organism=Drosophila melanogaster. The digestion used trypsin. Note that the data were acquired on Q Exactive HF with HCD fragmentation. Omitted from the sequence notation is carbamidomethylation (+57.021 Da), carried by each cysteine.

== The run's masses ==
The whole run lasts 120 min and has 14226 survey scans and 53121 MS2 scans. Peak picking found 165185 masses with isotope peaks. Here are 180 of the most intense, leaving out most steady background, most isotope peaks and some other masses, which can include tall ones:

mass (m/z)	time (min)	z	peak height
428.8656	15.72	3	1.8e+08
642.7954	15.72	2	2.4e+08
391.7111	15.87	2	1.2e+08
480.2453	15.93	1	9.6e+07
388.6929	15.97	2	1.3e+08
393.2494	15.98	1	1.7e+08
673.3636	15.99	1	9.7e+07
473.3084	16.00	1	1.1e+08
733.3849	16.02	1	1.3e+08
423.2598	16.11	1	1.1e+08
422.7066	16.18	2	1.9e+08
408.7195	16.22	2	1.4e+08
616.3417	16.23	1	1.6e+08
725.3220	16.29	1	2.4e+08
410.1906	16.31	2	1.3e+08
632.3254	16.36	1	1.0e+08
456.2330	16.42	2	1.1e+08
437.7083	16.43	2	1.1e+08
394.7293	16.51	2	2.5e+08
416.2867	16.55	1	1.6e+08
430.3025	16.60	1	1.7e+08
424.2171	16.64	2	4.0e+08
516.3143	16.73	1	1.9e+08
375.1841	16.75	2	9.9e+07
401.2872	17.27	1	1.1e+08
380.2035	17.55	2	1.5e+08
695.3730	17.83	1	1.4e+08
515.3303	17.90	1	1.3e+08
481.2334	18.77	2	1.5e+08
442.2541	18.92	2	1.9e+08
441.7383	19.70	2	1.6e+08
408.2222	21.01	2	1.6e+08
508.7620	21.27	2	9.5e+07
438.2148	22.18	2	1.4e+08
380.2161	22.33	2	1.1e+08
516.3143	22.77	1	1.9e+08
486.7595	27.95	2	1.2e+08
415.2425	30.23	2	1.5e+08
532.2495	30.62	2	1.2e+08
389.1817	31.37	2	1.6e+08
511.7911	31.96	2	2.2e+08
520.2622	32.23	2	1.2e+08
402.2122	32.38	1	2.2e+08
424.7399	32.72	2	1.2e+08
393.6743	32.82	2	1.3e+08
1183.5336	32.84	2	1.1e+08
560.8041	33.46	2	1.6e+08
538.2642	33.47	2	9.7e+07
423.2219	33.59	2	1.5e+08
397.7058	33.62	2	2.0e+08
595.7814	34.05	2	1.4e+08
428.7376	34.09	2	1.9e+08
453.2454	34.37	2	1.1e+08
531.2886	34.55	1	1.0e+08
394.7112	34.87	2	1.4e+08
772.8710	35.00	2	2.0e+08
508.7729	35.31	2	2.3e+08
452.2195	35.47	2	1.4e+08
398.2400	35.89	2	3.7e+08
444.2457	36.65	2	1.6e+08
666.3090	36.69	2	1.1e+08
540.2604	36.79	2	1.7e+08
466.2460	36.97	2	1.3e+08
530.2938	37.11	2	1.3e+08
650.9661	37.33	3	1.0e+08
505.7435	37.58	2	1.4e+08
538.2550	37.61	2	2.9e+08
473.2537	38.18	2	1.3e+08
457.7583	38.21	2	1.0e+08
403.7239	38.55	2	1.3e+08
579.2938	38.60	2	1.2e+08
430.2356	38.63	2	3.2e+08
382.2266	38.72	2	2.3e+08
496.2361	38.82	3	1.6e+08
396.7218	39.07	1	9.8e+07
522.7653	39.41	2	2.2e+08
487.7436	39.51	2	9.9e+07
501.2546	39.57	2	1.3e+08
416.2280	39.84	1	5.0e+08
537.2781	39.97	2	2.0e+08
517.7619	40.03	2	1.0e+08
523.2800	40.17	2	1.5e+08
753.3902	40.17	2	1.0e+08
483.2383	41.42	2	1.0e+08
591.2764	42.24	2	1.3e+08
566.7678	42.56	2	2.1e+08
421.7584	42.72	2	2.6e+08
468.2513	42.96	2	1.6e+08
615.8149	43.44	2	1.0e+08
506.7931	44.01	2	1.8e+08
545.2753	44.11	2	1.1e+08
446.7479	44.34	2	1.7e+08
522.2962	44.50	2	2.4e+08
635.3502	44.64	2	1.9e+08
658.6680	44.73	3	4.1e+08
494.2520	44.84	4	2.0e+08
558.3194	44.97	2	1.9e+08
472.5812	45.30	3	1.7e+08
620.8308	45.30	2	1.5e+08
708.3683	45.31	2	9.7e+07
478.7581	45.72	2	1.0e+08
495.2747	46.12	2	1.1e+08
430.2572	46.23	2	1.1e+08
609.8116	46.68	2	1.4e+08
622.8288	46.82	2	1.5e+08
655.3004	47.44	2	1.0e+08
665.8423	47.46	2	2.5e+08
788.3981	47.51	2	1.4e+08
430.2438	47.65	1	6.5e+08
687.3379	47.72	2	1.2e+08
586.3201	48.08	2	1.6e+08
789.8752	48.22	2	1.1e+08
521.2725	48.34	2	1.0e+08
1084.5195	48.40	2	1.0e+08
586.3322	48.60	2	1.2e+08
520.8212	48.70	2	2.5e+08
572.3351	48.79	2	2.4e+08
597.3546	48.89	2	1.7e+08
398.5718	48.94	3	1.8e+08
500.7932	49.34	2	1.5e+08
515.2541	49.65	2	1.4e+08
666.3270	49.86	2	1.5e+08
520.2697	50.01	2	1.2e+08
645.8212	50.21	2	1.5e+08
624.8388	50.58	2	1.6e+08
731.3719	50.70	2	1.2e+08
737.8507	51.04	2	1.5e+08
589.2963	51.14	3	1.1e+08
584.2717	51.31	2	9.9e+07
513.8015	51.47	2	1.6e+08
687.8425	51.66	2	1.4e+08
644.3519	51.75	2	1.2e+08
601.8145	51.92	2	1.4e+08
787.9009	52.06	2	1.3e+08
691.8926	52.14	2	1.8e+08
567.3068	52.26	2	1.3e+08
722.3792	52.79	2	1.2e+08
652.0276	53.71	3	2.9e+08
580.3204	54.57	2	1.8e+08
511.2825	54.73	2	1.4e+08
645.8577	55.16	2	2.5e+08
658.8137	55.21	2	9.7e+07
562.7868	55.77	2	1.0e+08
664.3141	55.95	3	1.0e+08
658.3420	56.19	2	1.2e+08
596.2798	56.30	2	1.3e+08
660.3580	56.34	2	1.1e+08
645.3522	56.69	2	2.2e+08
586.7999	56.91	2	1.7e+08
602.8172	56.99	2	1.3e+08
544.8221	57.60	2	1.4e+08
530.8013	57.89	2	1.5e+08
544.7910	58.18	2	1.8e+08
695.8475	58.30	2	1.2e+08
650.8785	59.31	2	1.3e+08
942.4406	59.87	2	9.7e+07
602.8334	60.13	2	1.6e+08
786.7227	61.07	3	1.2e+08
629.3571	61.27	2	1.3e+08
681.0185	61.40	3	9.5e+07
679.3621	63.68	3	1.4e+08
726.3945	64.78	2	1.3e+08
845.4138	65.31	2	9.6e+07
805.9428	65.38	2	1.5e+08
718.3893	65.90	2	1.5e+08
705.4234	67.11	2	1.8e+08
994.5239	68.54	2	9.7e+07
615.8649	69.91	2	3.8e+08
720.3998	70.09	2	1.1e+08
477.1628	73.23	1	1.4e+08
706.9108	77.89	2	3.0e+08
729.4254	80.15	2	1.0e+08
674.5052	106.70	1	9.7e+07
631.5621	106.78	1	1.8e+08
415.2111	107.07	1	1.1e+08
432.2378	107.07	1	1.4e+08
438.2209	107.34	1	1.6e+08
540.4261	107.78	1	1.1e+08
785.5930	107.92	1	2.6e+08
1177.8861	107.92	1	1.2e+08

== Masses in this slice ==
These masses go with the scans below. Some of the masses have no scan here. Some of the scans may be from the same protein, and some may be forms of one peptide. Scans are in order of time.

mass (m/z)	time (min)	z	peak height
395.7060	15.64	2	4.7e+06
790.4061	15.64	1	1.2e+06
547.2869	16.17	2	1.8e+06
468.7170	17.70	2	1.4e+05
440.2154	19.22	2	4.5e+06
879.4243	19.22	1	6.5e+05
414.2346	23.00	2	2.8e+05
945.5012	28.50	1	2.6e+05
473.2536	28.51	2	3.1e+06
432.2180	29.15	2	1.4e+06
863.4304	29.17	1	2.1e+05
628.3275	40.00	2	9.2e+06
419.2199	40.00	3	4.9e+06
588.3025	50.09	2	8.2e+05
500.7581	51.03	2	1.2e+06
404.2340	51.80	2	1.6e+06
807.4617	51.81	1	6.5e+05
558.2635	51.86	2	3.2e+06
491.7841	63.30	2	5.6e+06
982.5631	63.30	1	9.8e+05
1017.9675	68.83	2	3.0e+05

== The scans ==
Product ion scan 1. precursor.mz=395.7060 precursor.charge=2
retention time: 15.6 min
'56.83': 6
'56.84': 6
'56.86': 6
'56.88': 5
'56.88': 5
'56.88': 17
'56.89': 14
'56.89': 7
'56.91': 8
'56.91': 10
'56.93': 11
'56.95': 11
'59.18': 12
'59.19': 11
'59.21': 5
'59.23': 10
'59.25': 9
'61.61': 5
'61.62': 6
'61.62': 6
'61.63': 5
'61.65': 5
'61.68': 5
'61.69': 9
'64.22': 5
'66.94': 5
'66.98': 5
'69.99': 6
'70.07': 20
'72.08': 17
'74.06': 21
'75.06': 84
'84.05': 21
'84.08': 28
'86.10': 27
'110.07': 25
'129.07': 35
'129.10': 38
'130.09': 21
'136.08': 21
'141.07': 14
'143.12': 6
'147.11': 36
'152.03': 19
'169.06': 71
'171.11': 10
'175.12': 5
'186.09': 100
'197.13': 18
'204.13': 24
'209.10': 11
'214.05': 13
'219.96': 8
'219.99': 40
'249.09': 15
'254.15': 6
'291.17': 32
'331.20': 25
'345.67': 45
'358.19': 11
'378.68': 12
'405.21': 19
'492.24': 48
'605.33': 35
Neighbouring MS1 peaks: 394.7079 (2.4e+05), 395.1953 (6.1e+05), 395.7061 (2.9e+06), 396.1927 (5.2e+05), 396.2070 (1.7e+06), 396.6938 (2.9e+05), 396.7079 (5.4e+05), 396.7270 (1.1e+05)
Marked peaks: y1 +K (147.11); y2 +G (204.13); y3 +S (291.17); y4 +N (405.21); y5 +S (492.24); y6 +L (605.33); b2 +GQ (186.09); y1-H2O (129.10); y1-NH3 (130.09); y7-H2O²⁺ (358.19); b2-NH3 (169.06); immonium Q-NH3 (84.05); immonium K-NH3 (84.08); immonium L/I (86.10)
Shortlist: {"GQLSNSGK": "high, 99%"}
From: Citrate transport protein (sea, Q7KSQ0)

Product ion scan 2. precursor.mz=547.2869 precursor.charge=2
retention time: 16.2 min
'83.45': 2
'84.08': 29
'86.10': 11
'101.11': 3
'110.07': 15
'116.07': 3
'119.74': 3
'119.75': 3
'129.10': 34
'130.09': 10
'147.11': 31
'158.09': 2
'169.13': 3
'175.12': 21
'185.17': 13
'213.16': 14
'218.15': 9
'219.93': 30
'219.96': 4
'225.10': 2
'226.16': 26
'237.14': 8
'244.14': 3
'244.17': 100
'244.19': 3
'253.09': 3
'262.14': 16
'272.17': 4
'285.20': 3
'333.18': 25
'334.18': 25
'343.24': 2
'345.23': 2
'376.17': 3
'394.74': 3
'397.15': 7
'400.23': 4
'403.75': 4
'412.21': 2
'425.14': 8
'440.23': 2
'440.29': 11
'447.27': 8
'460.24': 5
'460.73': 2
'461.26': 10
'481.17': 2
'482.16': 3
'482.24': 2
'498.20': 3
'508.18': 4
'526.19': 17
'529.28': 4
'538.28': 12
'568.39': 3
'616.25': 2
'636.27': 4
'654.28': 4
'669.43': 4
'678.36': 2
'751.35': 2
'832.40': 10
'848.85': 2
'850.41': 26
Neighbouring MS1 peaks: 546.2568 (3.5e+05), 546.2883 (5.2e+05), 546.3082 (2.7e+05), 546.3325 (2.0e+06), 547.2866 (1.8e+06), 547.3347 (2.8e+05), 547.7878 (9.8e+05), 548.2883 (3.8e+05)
Marked peaks: y1 +K (147.11); y2 +P (244.17); y3 +V (343.24); y4 +P (440.29); y5 +K (568.39); y6 +T (669.43); y7²⁺ +H (403.75); y8²⁺ +D (461.26); b4 (425.14); b5 +T (526.19); b6 +K (654.28); b7²⁺ +P (376.17); b8 +V (850.41); y1-H2O (129.10); y1-NH3 (130.09); y2-H2O (226.16); y7-H2O²⁺ (394.74); b5-H2O (508.18); b6-H2O (636.27); b8-H2O (832.40); a4 (397.15); parent-H2O²⁺ (538.28); internal-DH-CO (225.10); internal-DH (253.09); immonium K-NH3 (84.08); immonium K (101.11); immonium H (110.07)
Shortlist: {"GDDHTKPVPK": "high, 99%"}
From: Citrate transport protein (sea, Q7KSQ0)

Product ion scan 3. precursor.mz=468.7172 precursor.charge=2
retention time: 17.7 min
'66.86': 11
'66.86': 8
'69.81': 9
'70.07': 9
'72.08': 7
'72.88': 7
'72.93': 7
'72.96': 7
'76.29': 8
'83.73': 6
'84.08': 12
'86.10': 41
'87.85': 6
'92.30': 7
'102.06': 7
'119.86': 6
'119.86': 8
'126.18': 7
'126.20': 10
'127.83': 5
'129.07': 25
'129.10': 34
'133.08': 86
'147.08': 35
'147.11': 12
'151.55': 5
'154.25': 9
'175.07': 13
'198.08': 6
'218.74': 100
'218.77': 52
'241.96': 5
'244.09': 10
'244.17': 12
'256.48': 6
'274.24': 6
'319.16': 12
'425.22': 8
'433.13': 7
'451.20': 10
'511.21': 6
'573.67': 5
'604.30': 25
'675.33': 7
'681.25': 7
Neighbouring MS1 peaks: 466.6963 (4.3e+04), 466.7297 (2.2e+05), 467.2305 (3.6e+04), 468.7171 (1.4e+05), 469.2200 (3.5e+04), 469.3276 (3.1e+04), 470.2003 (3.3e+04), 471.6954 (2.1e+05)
Marked peaks: y1 +K (147.11); y3 +GD (319.16); y6 +GLD (604.30); y7 +A (675.33); b2 +SS (175.07); y1-H2O (129.10); b3-H2O (244.09); a2 (147.08); immonium K-NH3 (84.08); immonium L/I (86.10)
Shortlist: {"SSSAGLDGDK": "high, 99%"}
From: Probable rRNA-processing protein EBP2 homolog (CG1542, Q9V9Z9)

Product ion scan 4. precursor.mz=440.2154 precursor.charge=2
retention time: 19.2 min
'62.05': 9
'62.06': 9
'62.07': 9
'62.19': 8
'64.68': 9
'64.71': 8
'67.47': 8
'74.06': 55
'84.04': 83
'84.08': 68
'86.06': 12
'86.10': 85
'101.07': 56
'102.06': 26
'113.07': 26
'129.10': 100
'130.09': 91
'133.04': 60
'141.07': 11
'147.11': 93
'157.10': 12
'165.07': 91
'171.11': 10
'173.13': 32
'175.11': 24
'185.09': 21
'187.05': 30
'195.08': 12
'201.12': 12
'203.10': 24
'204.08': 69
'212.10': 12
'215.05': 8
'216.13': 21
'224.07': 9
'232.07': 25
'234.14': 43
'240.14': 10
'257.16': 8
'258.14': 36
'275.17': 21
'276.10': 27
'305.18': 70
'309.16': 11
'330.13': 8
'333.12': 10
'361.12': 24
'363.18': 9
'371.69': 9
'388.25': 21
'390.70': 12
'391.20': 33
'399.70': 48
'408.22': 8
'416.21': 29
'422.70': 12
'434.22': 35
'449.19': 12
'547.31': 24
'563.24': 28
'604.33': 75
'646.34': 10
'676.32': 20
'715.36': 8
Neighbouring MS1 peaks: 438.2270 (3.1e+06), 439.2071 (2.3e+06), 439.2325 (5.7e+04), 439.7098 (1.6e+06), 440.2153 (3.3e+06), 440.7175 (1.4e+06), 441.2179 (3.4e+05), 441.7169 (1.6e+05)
Marked peaks: y1 +K (147.11); y2 +S (234.14); y3 +A (305.18); y4 +E (434.22); y5 +L (547.31); y6 +G (604.33); b2 +M(+15.99)Q (276.10); b3 +G (333.12); y1-H2O (129.10); y1-NH3 (130.09); y2-H2O (216.13); y4-H2O (416.21); y7-NH3 (715.36); b2-CH4SO (212.10); parent-CH4SO²⁺ (408.22); immonium E-H2O (84.04); immonium K-NH3 (84.08); immonium L/I (86.10); immonium Q (101.07); immonium E (102.06)
Shortlist: {"M(+15.99)QGLEASK": "high, 99%"}
From: Citrate transport protein (sea, Q7KSQ0)

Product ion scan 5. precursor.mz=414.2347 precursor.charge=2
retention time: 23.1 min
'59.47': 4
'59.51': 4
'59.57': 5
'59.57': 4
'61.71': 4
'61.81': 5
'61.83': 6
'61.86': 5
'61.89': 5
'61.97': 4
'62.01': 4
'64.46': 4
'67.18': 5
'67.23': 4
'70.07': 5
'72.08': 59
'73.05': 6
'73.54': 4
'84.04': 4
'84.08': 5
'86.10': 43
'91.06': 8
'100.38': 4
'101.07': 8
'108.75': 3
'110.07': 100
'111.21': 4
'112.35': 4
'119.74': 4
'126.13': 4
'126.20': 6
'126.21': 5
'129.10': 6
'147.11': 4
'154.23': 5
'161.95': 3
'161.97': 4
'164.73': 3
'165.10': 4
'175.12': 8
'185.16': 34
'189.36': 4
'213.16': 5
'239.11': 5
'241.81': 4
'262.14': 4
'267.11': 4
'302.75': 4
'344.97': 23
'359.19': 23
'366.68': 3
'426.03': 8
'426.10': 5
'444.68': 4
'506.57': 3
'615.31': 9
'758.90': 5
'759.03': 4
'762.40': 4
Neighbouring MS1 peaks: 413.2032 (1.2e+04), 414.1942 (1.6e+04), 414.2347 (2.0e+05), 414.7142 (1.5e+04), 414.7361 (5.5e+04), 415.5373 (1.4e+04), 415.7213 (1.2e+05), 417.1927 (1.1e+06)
Marked peaks: y1 +K (147.11); y2 +D (262.14); y3 +P (359.19); y6 +GAQ (615.31); b2 +VL (213.16); y1-H2O (129.10); a2 (185.16); immonium P (70.07); immonium V (72.08); immonium Q-NH3 (84.04); immonium K-NH3 (84.08); immonium L/I (86.10); immonium Q (101.07)
Shortlist: {"VLGAQPDK": "fairly high, 90%"}
From: Dynactin subunit 2 (DCTN2-p50, Q7K2D2)

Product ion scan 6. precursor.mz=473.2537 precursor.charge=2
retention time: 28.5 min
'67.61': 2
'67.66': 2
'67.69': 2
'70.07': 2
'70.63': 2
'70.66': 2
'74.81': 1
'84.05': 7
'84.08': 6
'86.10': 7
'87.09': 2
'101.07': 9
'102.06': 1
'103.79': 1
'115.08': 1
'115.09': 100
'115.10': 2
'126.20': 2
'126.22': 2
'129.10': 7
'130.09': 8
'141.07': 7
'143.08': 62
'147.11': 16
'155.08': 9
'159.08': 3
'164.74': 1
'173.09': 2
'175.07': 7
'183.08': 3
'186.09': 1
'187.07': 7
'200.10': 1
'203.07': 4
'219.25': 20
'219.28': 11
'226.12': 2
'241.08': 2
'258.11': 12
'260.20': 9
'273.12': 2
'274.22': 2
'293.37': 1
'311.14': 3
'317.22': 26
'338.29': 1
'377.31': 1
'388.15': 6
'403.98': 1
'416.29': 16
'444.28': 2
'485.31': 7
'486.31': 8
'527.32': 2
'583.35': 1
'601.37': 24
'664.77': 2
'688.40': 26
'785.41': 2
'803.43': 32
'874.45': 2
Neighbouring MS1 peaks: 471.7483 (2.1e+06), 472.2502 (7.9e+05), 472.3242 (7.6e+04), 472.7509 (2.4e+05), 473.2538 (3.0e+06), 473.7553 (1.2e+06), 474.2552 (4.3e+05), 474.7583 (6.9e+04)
Marked peaks: y1 +K (147.11); y2 +L (260.20); y3 +G (317.22); y4 +V (416.29); y6 +GQ (601.37); y7 +S (688.40); y8 +D (803.43); b2 +AA (143.08); b3 +D (258.11); y1-H2O (129.10); y1-NH3 (130.09); y5-NH3 (527.32); y8-H2O (785.41); a2 (115.09); internal-AD-CO (159.08); internal-DS-CO (175.07); internal-GQ (186.09); internal-AD (187.07); internal-DS (203.07); internal-SGQ (273.12); internal-DSGQ (388.15); immonium Q-NH3 (84.05); immonium K-NH3 (84.08); immonium L/I (86.10); immonium Q (101.07)
Shortlist: {"AADSGQVGLK": "high, 99%"}
From: Citrate transport protein (sea, Q7KSQ0)

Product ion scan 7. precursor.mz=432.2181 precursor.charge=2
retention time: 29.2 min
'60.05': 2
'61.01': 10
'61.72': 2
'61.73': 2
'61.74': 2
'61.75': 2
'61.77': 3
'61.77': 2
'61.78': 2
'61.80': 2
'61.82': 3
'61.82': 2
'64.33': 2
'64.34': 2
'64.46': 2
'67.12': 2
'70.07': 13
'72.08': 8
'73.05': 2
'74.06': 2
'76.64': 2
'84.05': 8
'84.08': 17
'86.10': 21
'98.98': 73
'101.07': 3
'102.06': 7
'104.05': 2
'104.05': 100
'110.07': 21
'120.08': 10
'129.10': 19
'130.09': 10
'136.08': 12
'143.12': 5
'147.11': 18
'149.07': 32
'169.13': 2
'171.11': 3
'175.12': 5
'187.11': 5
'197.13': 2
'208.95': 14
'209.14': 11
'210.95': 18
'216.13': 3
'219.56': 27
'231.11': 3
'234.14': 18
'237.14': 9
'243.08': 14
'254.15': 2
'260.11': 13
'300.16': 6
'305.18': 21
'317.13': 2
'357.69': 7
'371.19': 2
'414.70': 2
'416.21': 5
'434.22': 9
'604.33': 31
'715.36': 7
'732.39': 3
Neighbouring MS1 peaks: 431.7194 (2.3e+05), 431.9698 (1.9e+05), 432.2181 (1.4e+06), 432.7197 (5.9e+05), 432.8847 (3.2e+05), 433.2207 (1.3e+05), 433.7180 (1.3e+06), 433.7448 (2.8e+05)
Against scan 4, the neutral mass is about 15.99 Da lighter. The peaks in common include scan 4's y1, y2, y3, y4 and y6. Shifted by that mass: that scan's b2 to 260.11, b3 to 317.13.
Marked peaks: y1 +K (147.11); y2 +S (234.14); y3 +A (305.18); y4 +E (434.22); y6 +GL (604.33); y7 +Q (732.39); b2 +MQ (260.11); b3 +G (317.13); y1-H2O (129.10); y1-NH3 (130.09); y2-H2O (216.13); y4-H2O (416.21); y7-NH3 (715.36); y7-H2O²⁺ (357.69); b2-NH3 (243.08); internal-GL-CO (143.12); internal-GL (171.11); internal-GLE (300.16); internal-GLEA (371.19); immonium S (60.05); immonium E-H2O (84.05); immonium K-NH3 (84.08); immonium L/I (86.10); immonium Q (101.07); immonium E (102.06); immonium M (104.05)
Shortlist: {"MQGLEASK": "high, 99%"}
From: Citrate transport protein (sea, Q7KSQ0)

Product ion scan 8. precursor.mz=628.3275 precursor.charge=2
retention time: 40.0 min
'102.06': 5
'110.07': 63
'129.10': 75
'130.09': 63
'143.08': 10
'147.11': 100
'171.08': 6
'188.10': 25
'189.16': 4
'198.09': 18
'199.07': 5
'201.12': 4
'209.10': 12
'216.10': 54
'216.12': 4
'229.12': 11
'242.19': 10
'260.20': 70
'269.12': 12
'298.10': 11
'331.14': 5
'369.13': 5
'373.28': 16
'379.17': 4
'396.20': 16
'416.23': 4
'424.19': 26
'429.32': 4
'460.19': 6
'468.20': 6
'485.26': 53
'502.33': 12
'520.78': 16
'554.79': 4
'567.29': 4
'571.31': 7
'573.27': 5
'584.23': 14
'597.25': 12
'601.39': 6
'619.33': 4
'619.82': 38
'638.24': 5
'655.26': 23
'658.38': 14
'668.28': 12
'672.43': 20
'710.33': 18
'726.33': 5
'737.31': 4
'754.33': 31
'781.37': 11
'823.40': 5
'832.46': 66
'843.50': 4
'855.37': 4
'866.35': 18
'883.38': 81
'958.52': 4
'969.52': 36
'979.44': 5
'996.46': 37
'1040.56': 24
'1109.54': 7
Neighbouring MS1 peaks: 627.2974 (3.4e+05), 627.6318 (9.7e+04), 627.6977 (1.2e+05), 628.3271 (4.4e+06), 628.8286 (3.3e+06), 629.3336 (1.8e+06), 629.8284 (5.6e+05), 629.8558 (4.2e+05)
Marked peaks: y1 +K (147.11); y2 +L (260.20); y3 +I (373.28); y4 +E (502.33); y5 +V (601.39); y6 +A (672.43); y7 +C (832.46); y8 +H (969.52); y8²⁺ (485.26); y9 +A (1040.56); y9²⁺ (520.78); y10²⁺ +T (571.31); b2 +NT (216.10); b4 +AH (424.19); b5 +C (584.23); b6 +A (655.26); b7 +V (754.33); b8 +E (883.38); b9 +I (996.46); b10 +L (1109.54); y1-H2O (129.10); y1-NH3 (130.09); y2-H2O (242.19); b2-H2O (198.09); b2-NH3 (199.07); b3-H2O (269.12); b6-NH3 (638.24); b7-NH3 (737.31); b8-NH3 (866.35); b9-NH3 (979.44); a2 (188.10); a4 (396.20); a7 (726.33); parent-H2O²⁺ (619.33); parent-NH3²⁺ (619.82); internal-VE-CO (201.12); internal-AH (209.10); internal-VE (229.12); internal-HC (298.10); internal-CAV (331.14); internal-AHC (369.13); internal-CAVE (460.19); internal-HCAV (468.20); immonium E (102.06); immonium H (110.07)
Shortlist: {"NTAHCAVEILK": "high, 99%"}
From: Citrate transport protein (sea, Q7KSQ0)

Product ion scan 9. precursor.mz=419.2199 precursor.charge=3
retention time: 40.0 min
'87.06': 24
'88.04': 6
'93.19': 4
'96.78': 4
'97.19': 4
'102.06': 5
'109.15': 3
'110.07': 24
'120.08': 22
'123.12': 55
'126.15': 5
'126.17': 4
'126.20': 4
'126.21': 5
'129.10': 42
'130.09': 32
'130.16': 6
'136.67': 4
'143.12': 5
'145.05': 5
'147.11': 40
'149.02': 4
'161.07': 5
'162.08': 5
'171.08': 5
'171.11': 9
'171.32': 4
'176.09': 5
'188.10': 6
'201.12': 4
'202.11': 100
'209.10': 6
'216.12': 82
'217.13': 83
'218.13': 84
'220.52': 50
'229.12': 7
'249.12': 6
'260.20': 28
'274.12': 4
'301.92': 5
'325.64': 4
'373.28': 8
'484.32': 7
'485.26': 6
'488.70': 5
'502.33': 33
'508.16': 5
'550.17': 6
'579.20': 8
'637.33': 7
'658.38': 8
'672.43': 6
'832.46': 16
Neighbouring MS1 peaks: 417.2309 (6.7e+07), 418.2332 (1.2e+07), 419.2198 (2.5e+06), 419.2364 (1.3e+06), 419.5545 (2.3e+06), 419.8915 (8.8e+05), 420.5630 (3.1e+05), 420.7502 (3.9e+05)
The same neutral mass as scan 8, in a different charge state and at about the same time. The peaks in common include that scan's y1, y2, y3, y4, y6, y7 and y8²⁺.
Marked peaks: y1 +K (147.11); y2 +L (260.20); y3 +I (373.28); y4 +E (502.33); y6 +AV (672.43); y7 +C (832.46); y8²⁺ +H (485.26); y1-H2O (129.10); y1-NH3 (130.09); y4-H2O (484.32); a1 (87.06); a2 (188.10); immonium E (102.06); immonium H (110.07)
Shortlist: {"NTAHCAVEILK": "high, 99%"}
From: Citrate transport protein (sea, Q7KSQ0)

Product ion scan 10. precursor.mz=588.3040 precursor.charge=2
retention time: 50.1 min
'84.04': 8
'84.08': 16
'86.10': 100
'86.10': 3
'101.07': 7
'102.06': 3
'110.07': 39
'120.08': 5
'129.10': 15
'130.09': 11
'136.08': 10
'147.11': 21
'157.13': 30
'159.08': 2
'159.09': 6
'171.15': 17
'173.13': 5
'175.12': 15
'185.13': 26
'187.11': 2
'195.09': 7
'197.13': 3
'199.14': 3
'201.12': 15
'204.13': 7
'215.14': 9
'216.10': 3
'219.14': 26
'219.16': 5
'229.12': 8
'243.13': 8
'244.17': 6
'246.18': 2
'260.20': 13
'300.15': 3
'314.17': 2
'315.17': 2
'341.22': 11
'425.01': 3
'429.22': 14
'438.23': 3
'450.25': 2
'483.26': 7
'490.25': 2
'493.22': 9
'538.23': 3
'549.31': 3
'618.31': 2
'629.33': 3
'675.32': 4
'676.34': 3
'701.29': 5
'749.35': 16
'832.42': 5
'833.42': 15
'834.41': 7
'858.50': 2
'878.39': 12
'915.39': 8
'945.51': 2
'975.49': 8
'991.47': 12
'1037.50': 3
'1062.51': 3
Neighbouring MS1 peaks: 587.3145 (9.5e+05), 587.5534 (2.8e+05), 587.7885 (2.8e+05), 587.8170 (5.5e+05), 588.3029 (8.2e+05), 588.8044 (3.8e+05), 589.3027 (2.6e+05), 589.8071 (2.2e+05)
Marked peaks: y1 +K (147.11); y2 +V (246.18); y4 +DE (490.25); y5 +Q (618.31); y6 +M (749.35); y7 +E (878.39); y8 +L (991.47); y9 +A (1062.51); b2 +LA (185.13); y1-H2O (129.10); y1-NH3 (130.09); a2 (157.13); internal-ALE (314.17); immonium E-H2O (84.04); immonium K-NH3 (84.08); immonium L/I (86.10); immonium Q (101.07); immonium E (102.06)
Shortlist: {"LALEMQDEVK": "high, 99%"}
From: Cytochrome c oxidase assembly factor 7 homolog (Coa7, Q9W5N0)

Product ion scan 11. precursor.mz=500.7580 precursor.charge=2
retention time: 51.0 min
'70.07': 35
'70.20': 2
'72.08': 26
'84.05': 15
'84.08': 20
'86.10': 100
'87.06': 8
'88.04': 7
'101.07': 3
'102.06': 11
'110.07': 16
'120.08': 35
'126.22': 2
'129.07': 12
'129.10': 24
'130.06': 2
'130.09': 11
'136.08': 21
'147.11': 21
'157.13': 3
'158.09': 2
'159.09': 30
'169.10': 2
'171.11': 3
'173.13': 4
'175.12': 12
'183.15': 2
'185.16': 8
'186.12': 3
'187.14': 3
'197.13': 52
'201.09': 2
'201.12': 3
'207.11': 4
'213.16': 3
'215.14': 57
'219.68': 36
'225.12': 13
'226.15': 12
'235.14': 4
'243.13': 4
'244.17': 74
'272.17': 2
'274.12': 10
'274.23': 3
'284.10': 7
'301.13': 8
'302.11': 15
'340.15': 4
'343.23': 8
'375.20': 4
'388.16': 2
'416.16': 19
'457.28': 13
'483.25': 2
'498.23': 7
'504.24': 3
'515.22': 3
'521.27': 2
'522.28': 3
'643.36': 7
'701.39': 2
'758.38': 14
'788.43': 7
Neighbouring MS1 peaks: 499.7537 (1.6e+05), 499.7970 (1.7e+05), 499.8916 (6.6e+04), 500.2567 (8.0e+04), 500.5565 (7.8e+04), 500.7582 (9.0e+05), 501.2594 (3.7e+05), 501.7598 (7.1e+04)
Marked peaks: y1 +K (147.11); y2 +P (244.17); y3 +V (343.23); y4 +N (457.28); y5 +W (643.36); y6 +D (758.38); b2 +EI (243.13); y1-H2O (129.10); y1-NH3 (130.09); y2-H2O (226.15); b2-H2O (225.12); b3-H2O (340.15); a1 (102.06); a2 (215.14); internal-VP (197.13); internal-DW-CO (274.12); internal-WN (301.13); internal-DW (302.11); internal-DWN (416.16); internal-DWNV (515.22); immonium P (70.07); immonium V (72.08); immonium E-H2O (84.05); immonium K-NH3 (84.08); immonium L/I (86.10); immonium N (87.06); immonium D (88.04); immonium W (159.09)
Shortlist: {"EIDWNVPK": "high, 99%"}
From: Cytochrome c oxidase assembly factor 7 homolog (Coa7, Q9W5N0)

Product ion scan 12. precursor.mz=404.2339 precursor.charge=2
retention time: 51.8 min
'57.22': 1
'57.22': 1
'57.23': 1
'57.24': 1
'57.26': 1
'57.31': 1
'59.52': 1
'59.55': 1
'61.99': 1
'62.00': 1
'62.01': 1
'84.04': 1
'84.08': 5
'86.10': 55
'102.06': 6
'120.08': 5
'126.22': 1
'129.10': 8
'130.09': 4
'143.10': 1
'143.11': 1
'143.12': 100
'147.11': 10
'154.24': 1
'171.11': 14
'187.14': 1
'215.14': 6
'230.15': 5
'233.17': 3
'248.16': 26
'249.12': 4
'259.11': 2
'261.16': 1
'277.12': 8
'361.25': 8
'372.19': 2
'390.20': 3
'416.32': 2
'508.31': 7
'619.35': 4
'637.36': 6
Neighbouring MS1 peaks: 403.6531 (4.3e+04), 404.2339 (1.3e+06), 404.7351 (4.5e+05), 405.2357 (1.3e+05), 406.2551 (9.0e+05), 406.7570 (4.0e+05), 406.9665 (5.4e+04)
Marked peaks: y1 +K (147.11); y2 +T (248.16); y3 +L (361.25); y4 +F (508.31); y5 +E (637.36); b2 +GL (171.11); y1-H2O (129.10); y1-NH3 (130.09); y2-H2O (230.15); y5-H2O (619.35); a2 (143.12); internal-LT-CO (187.14); internal-LT (215.14); internal-FL-CO (233.17); internal-EF-CO (249.12); internal-EF-H2O (259.11); internal-FL (261.16); internal-EF (277.12); internal-LEF-H2O (372.19); internal-LEF (390.20); immonium E-H2O (84.04); immonium K-NH3 (84.08); immonium L/I (86.10); immonium E (102.06); immonium F (120.08)
Shortlist: {"GLEFLTK": "high, 99%"}
From: Cytochrome c oxidase assembly factor 7 homolog (Coa7, Q9W5N0)

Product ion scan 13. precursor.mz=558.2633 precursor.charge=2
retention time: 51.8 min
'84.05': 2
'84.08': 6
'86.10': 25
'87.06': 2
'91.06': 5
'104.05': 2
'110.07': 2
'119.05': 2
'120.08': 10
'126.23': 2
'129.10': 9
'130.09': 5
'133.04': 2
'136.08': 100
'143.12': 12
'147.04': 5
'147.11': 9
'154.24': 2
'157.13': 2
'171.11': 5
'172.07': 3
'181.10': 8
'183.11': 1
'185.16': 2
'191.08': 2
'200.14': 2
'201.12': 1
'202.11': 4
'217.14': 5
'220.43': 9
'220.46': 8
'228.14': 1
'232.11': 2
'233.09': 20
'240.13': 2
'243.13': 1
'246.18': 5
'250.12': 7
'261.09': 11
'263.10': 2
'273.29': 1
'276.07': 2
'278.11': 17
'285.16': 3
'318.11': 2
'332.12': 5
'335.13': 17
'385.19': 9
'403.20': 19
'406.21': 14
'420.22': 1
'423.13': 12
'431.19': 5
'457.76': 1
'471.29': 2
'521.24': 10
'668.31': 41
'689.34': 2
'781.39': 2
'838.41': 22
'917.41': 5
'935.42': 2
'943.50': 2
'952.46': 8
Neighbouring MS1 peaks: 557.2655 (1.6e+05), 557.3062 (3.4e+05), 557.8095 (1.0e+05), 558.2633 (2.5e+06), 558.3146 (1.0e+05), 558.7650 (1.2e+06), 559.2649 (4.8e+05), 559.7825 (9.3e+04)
Marked peaks: y1 +K (147.11); y2 +V (246.18); y3 +C (406.21); y4 +D (521.24); y5 +F (668.31); y6 +I (781.39); y7 +G (838.41); y8 +N (952.46); b2 +YN (278.11); b3 +G (335.13); y1-H2O (129.10); y1-NH3 (130.09); y8-NH3 (935.42); b2-NH3 (261.09); b3-NH3 (318.11); b4-NH3 (431.19); a2 (250.12); internal-GI-CO (143.12); internal-GI (171.11); internal-NG (172.07); internal-FD (263.10); internal-DC (276.07); internal-NGI (285.16); internal-FDC (423.13); immonium K-NH3 (84.08); immonium L/I (86.10); immonium N (87.06); immonium F (120.08); immonium C(cam) (133.04); immonium Y (136.08)
Shortlist: {"YNGIFDCVK": "high, 99%"}
From: Citrate transport protein (sea, Q7KSQ0)

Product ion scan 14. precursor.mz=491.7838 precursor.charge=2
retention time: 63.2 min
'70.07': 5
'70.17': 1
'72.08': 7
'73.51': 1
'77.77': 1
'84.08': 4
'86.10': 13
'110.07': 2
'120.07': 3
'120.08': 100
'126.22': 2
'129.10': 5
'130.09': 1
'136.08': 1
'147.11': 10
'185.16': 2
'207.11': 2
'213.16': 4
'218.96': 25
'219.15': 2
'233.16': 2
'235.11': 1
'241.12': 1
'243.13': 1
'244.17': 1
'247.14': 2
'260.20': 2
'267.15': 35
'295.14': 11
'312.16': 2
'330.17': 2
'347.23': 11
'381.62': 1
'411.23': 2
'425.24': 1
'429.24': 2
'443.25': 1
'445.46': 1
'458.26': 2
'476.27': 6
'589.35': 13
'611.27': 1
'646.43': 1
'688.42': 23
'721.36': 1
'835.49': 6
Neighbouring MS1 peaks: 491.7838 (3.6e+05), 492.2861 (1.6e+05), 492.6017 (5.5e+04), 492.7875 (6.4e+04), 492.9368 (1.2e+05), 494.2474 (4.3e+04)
Marked peaks: y1 +K (147.11); y2 +L (260.20); y3 +S (347.23); y4 +E (476.27); y5 +L (589.35); y6 +V (688.42); y7 +F (835.49); b2 +FF (295.14); y1-H2O (129.10); y1-NH3 (130.09); y4-H2O (458.26); a2 (267.15); internal-VL-CO (185.16); internal-VL (213.16); internal-FV-CO (219.15); internal-LE (243.13); internal-FV (247.14); internal-LES-H2O (312.16); internal-LES (330.17); internal-LESL (443.25); immonium V (72.08); immonium K-NH3 (84.08); immonium L/I (86.10); immonium F (120.08)
Shortlist: {"FFVLESLK": "high, 99%"}
From: Citrate transport protein (sea, Q7KSQ0)

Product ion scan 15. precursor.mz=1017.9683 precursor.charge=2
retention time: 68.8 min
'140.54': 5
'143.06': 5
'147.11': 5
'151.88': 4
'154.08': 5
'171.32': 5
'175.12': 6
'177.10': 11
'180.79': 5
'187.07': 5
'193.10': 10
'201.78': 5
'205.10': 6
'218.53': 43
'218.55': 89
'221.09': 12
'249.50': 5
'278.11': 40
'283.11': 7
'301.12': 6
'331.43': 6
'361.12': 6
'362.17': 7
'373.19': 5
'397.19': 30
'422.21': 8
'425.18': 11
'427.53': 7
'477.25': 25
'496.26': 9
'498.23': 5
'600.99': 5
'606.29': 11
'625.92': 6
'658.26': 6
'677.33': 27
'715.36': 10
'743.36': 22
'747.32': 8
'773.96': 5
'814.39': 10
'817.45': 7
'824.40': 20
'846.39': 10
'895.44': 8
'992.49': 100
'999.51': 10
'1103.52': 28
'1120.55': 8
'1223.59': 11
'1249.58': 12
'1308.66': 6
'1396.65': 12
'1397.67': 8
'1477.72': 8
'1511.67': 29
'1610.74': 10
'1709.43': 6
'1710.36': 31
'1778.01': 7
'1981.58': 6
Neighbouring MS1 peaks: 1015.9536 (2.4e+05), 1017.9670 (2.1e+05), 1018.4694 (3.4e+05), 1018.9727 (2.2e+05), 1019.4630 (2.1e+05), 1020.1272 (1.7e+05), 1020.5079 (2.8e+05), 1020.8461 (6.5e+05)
Marked peaks: y1 +K (147.11); y4 +CAV (477.25); y5 +E (606.29); y6 +A (677.33); y7 +F (824.40); y8 +A (895.44); y9 +P (992.49); y10 +Q (1120.55); y11 +E (1249.58); y12 +F (1396.65); y13 +D (1511.67); y14 +V (1610.74); b2 +GY (221.09); b3 +G (278.11); b4 +F (425.18); y10-NH3 (1103.52); a2 (193.10); a4 (397.19); internal-GF-CO (177.10); internal-GF (205.10); internal-AEC (361.12); internal-FVD (362.17)
Shortlist: {"GYGFVDFEQPAFAECAVK": "high, 99%"}
From: Protein alan shepard (shep, Q8MSV2)

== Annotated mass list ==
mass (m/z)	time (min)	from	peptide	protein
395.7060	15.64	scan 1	GQLSNSGK	sea
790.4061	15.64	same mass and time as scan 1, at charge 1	GQLSNSGK	sea
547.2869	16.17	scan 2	GDDHTKPVPK	sea
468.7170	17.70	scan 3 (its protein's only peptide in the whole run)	SSSAGLDGDK	CG1542 (rests on one peptide)
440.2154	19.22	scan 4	M(+15.99)QGLEASK	sea
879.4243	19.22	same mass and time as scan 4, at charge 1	M(+15.99)QGLEASK	sea
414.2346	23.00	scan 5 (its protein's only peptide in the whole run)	VLGAQPDK	DCTN2-p50 (rests on one peptide)
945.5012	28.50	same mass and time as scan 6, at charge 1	AADSGQVGLK	sea
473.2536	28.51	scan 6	AADSGQVGLK	sea
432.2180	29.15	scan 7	MQGLEASK	sea
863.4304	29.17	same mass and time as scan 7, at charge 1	MQGLEASK	sea
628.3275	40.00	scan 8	NTAHCAVEILK	sea
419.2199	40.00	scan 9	NTAHCAVEILK	sea
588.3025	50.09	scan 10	LALEMQDEVK	Coa7
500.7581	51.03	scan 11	EIDWNVPK	Coa7
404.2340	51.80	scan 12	GLEFLTK	Coa7
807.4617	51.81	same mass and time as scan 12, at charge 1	GLEFLTK	Coa7
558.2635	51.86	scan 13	YNGIFDCVK	sea
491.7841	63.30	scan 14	FFVLESLK	sea
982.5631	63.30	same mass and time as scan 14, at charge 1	FFVLESLK	sea
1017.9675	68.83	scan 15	GYGFVDFEQPAFAECAVK	shep

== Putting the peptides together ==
- Scans 1, 2, 4, 6, 7, 8, 9, 13 and 14: 7 peptides of Citrate transport protein (sea, Q7KSQ0). These scans cover residues 26-35, 72-80, 125-132, 207-214, 219-228, 256-263 and 266-276 of its 317 residues.
- Scans 10, 11 and 12: 3 peptides of Cytochrome c oxidase assembly factor 7 homolog (Coa7, Q9W5N0). These scans cover residues 123-137 and 241-250 of its 266 residues.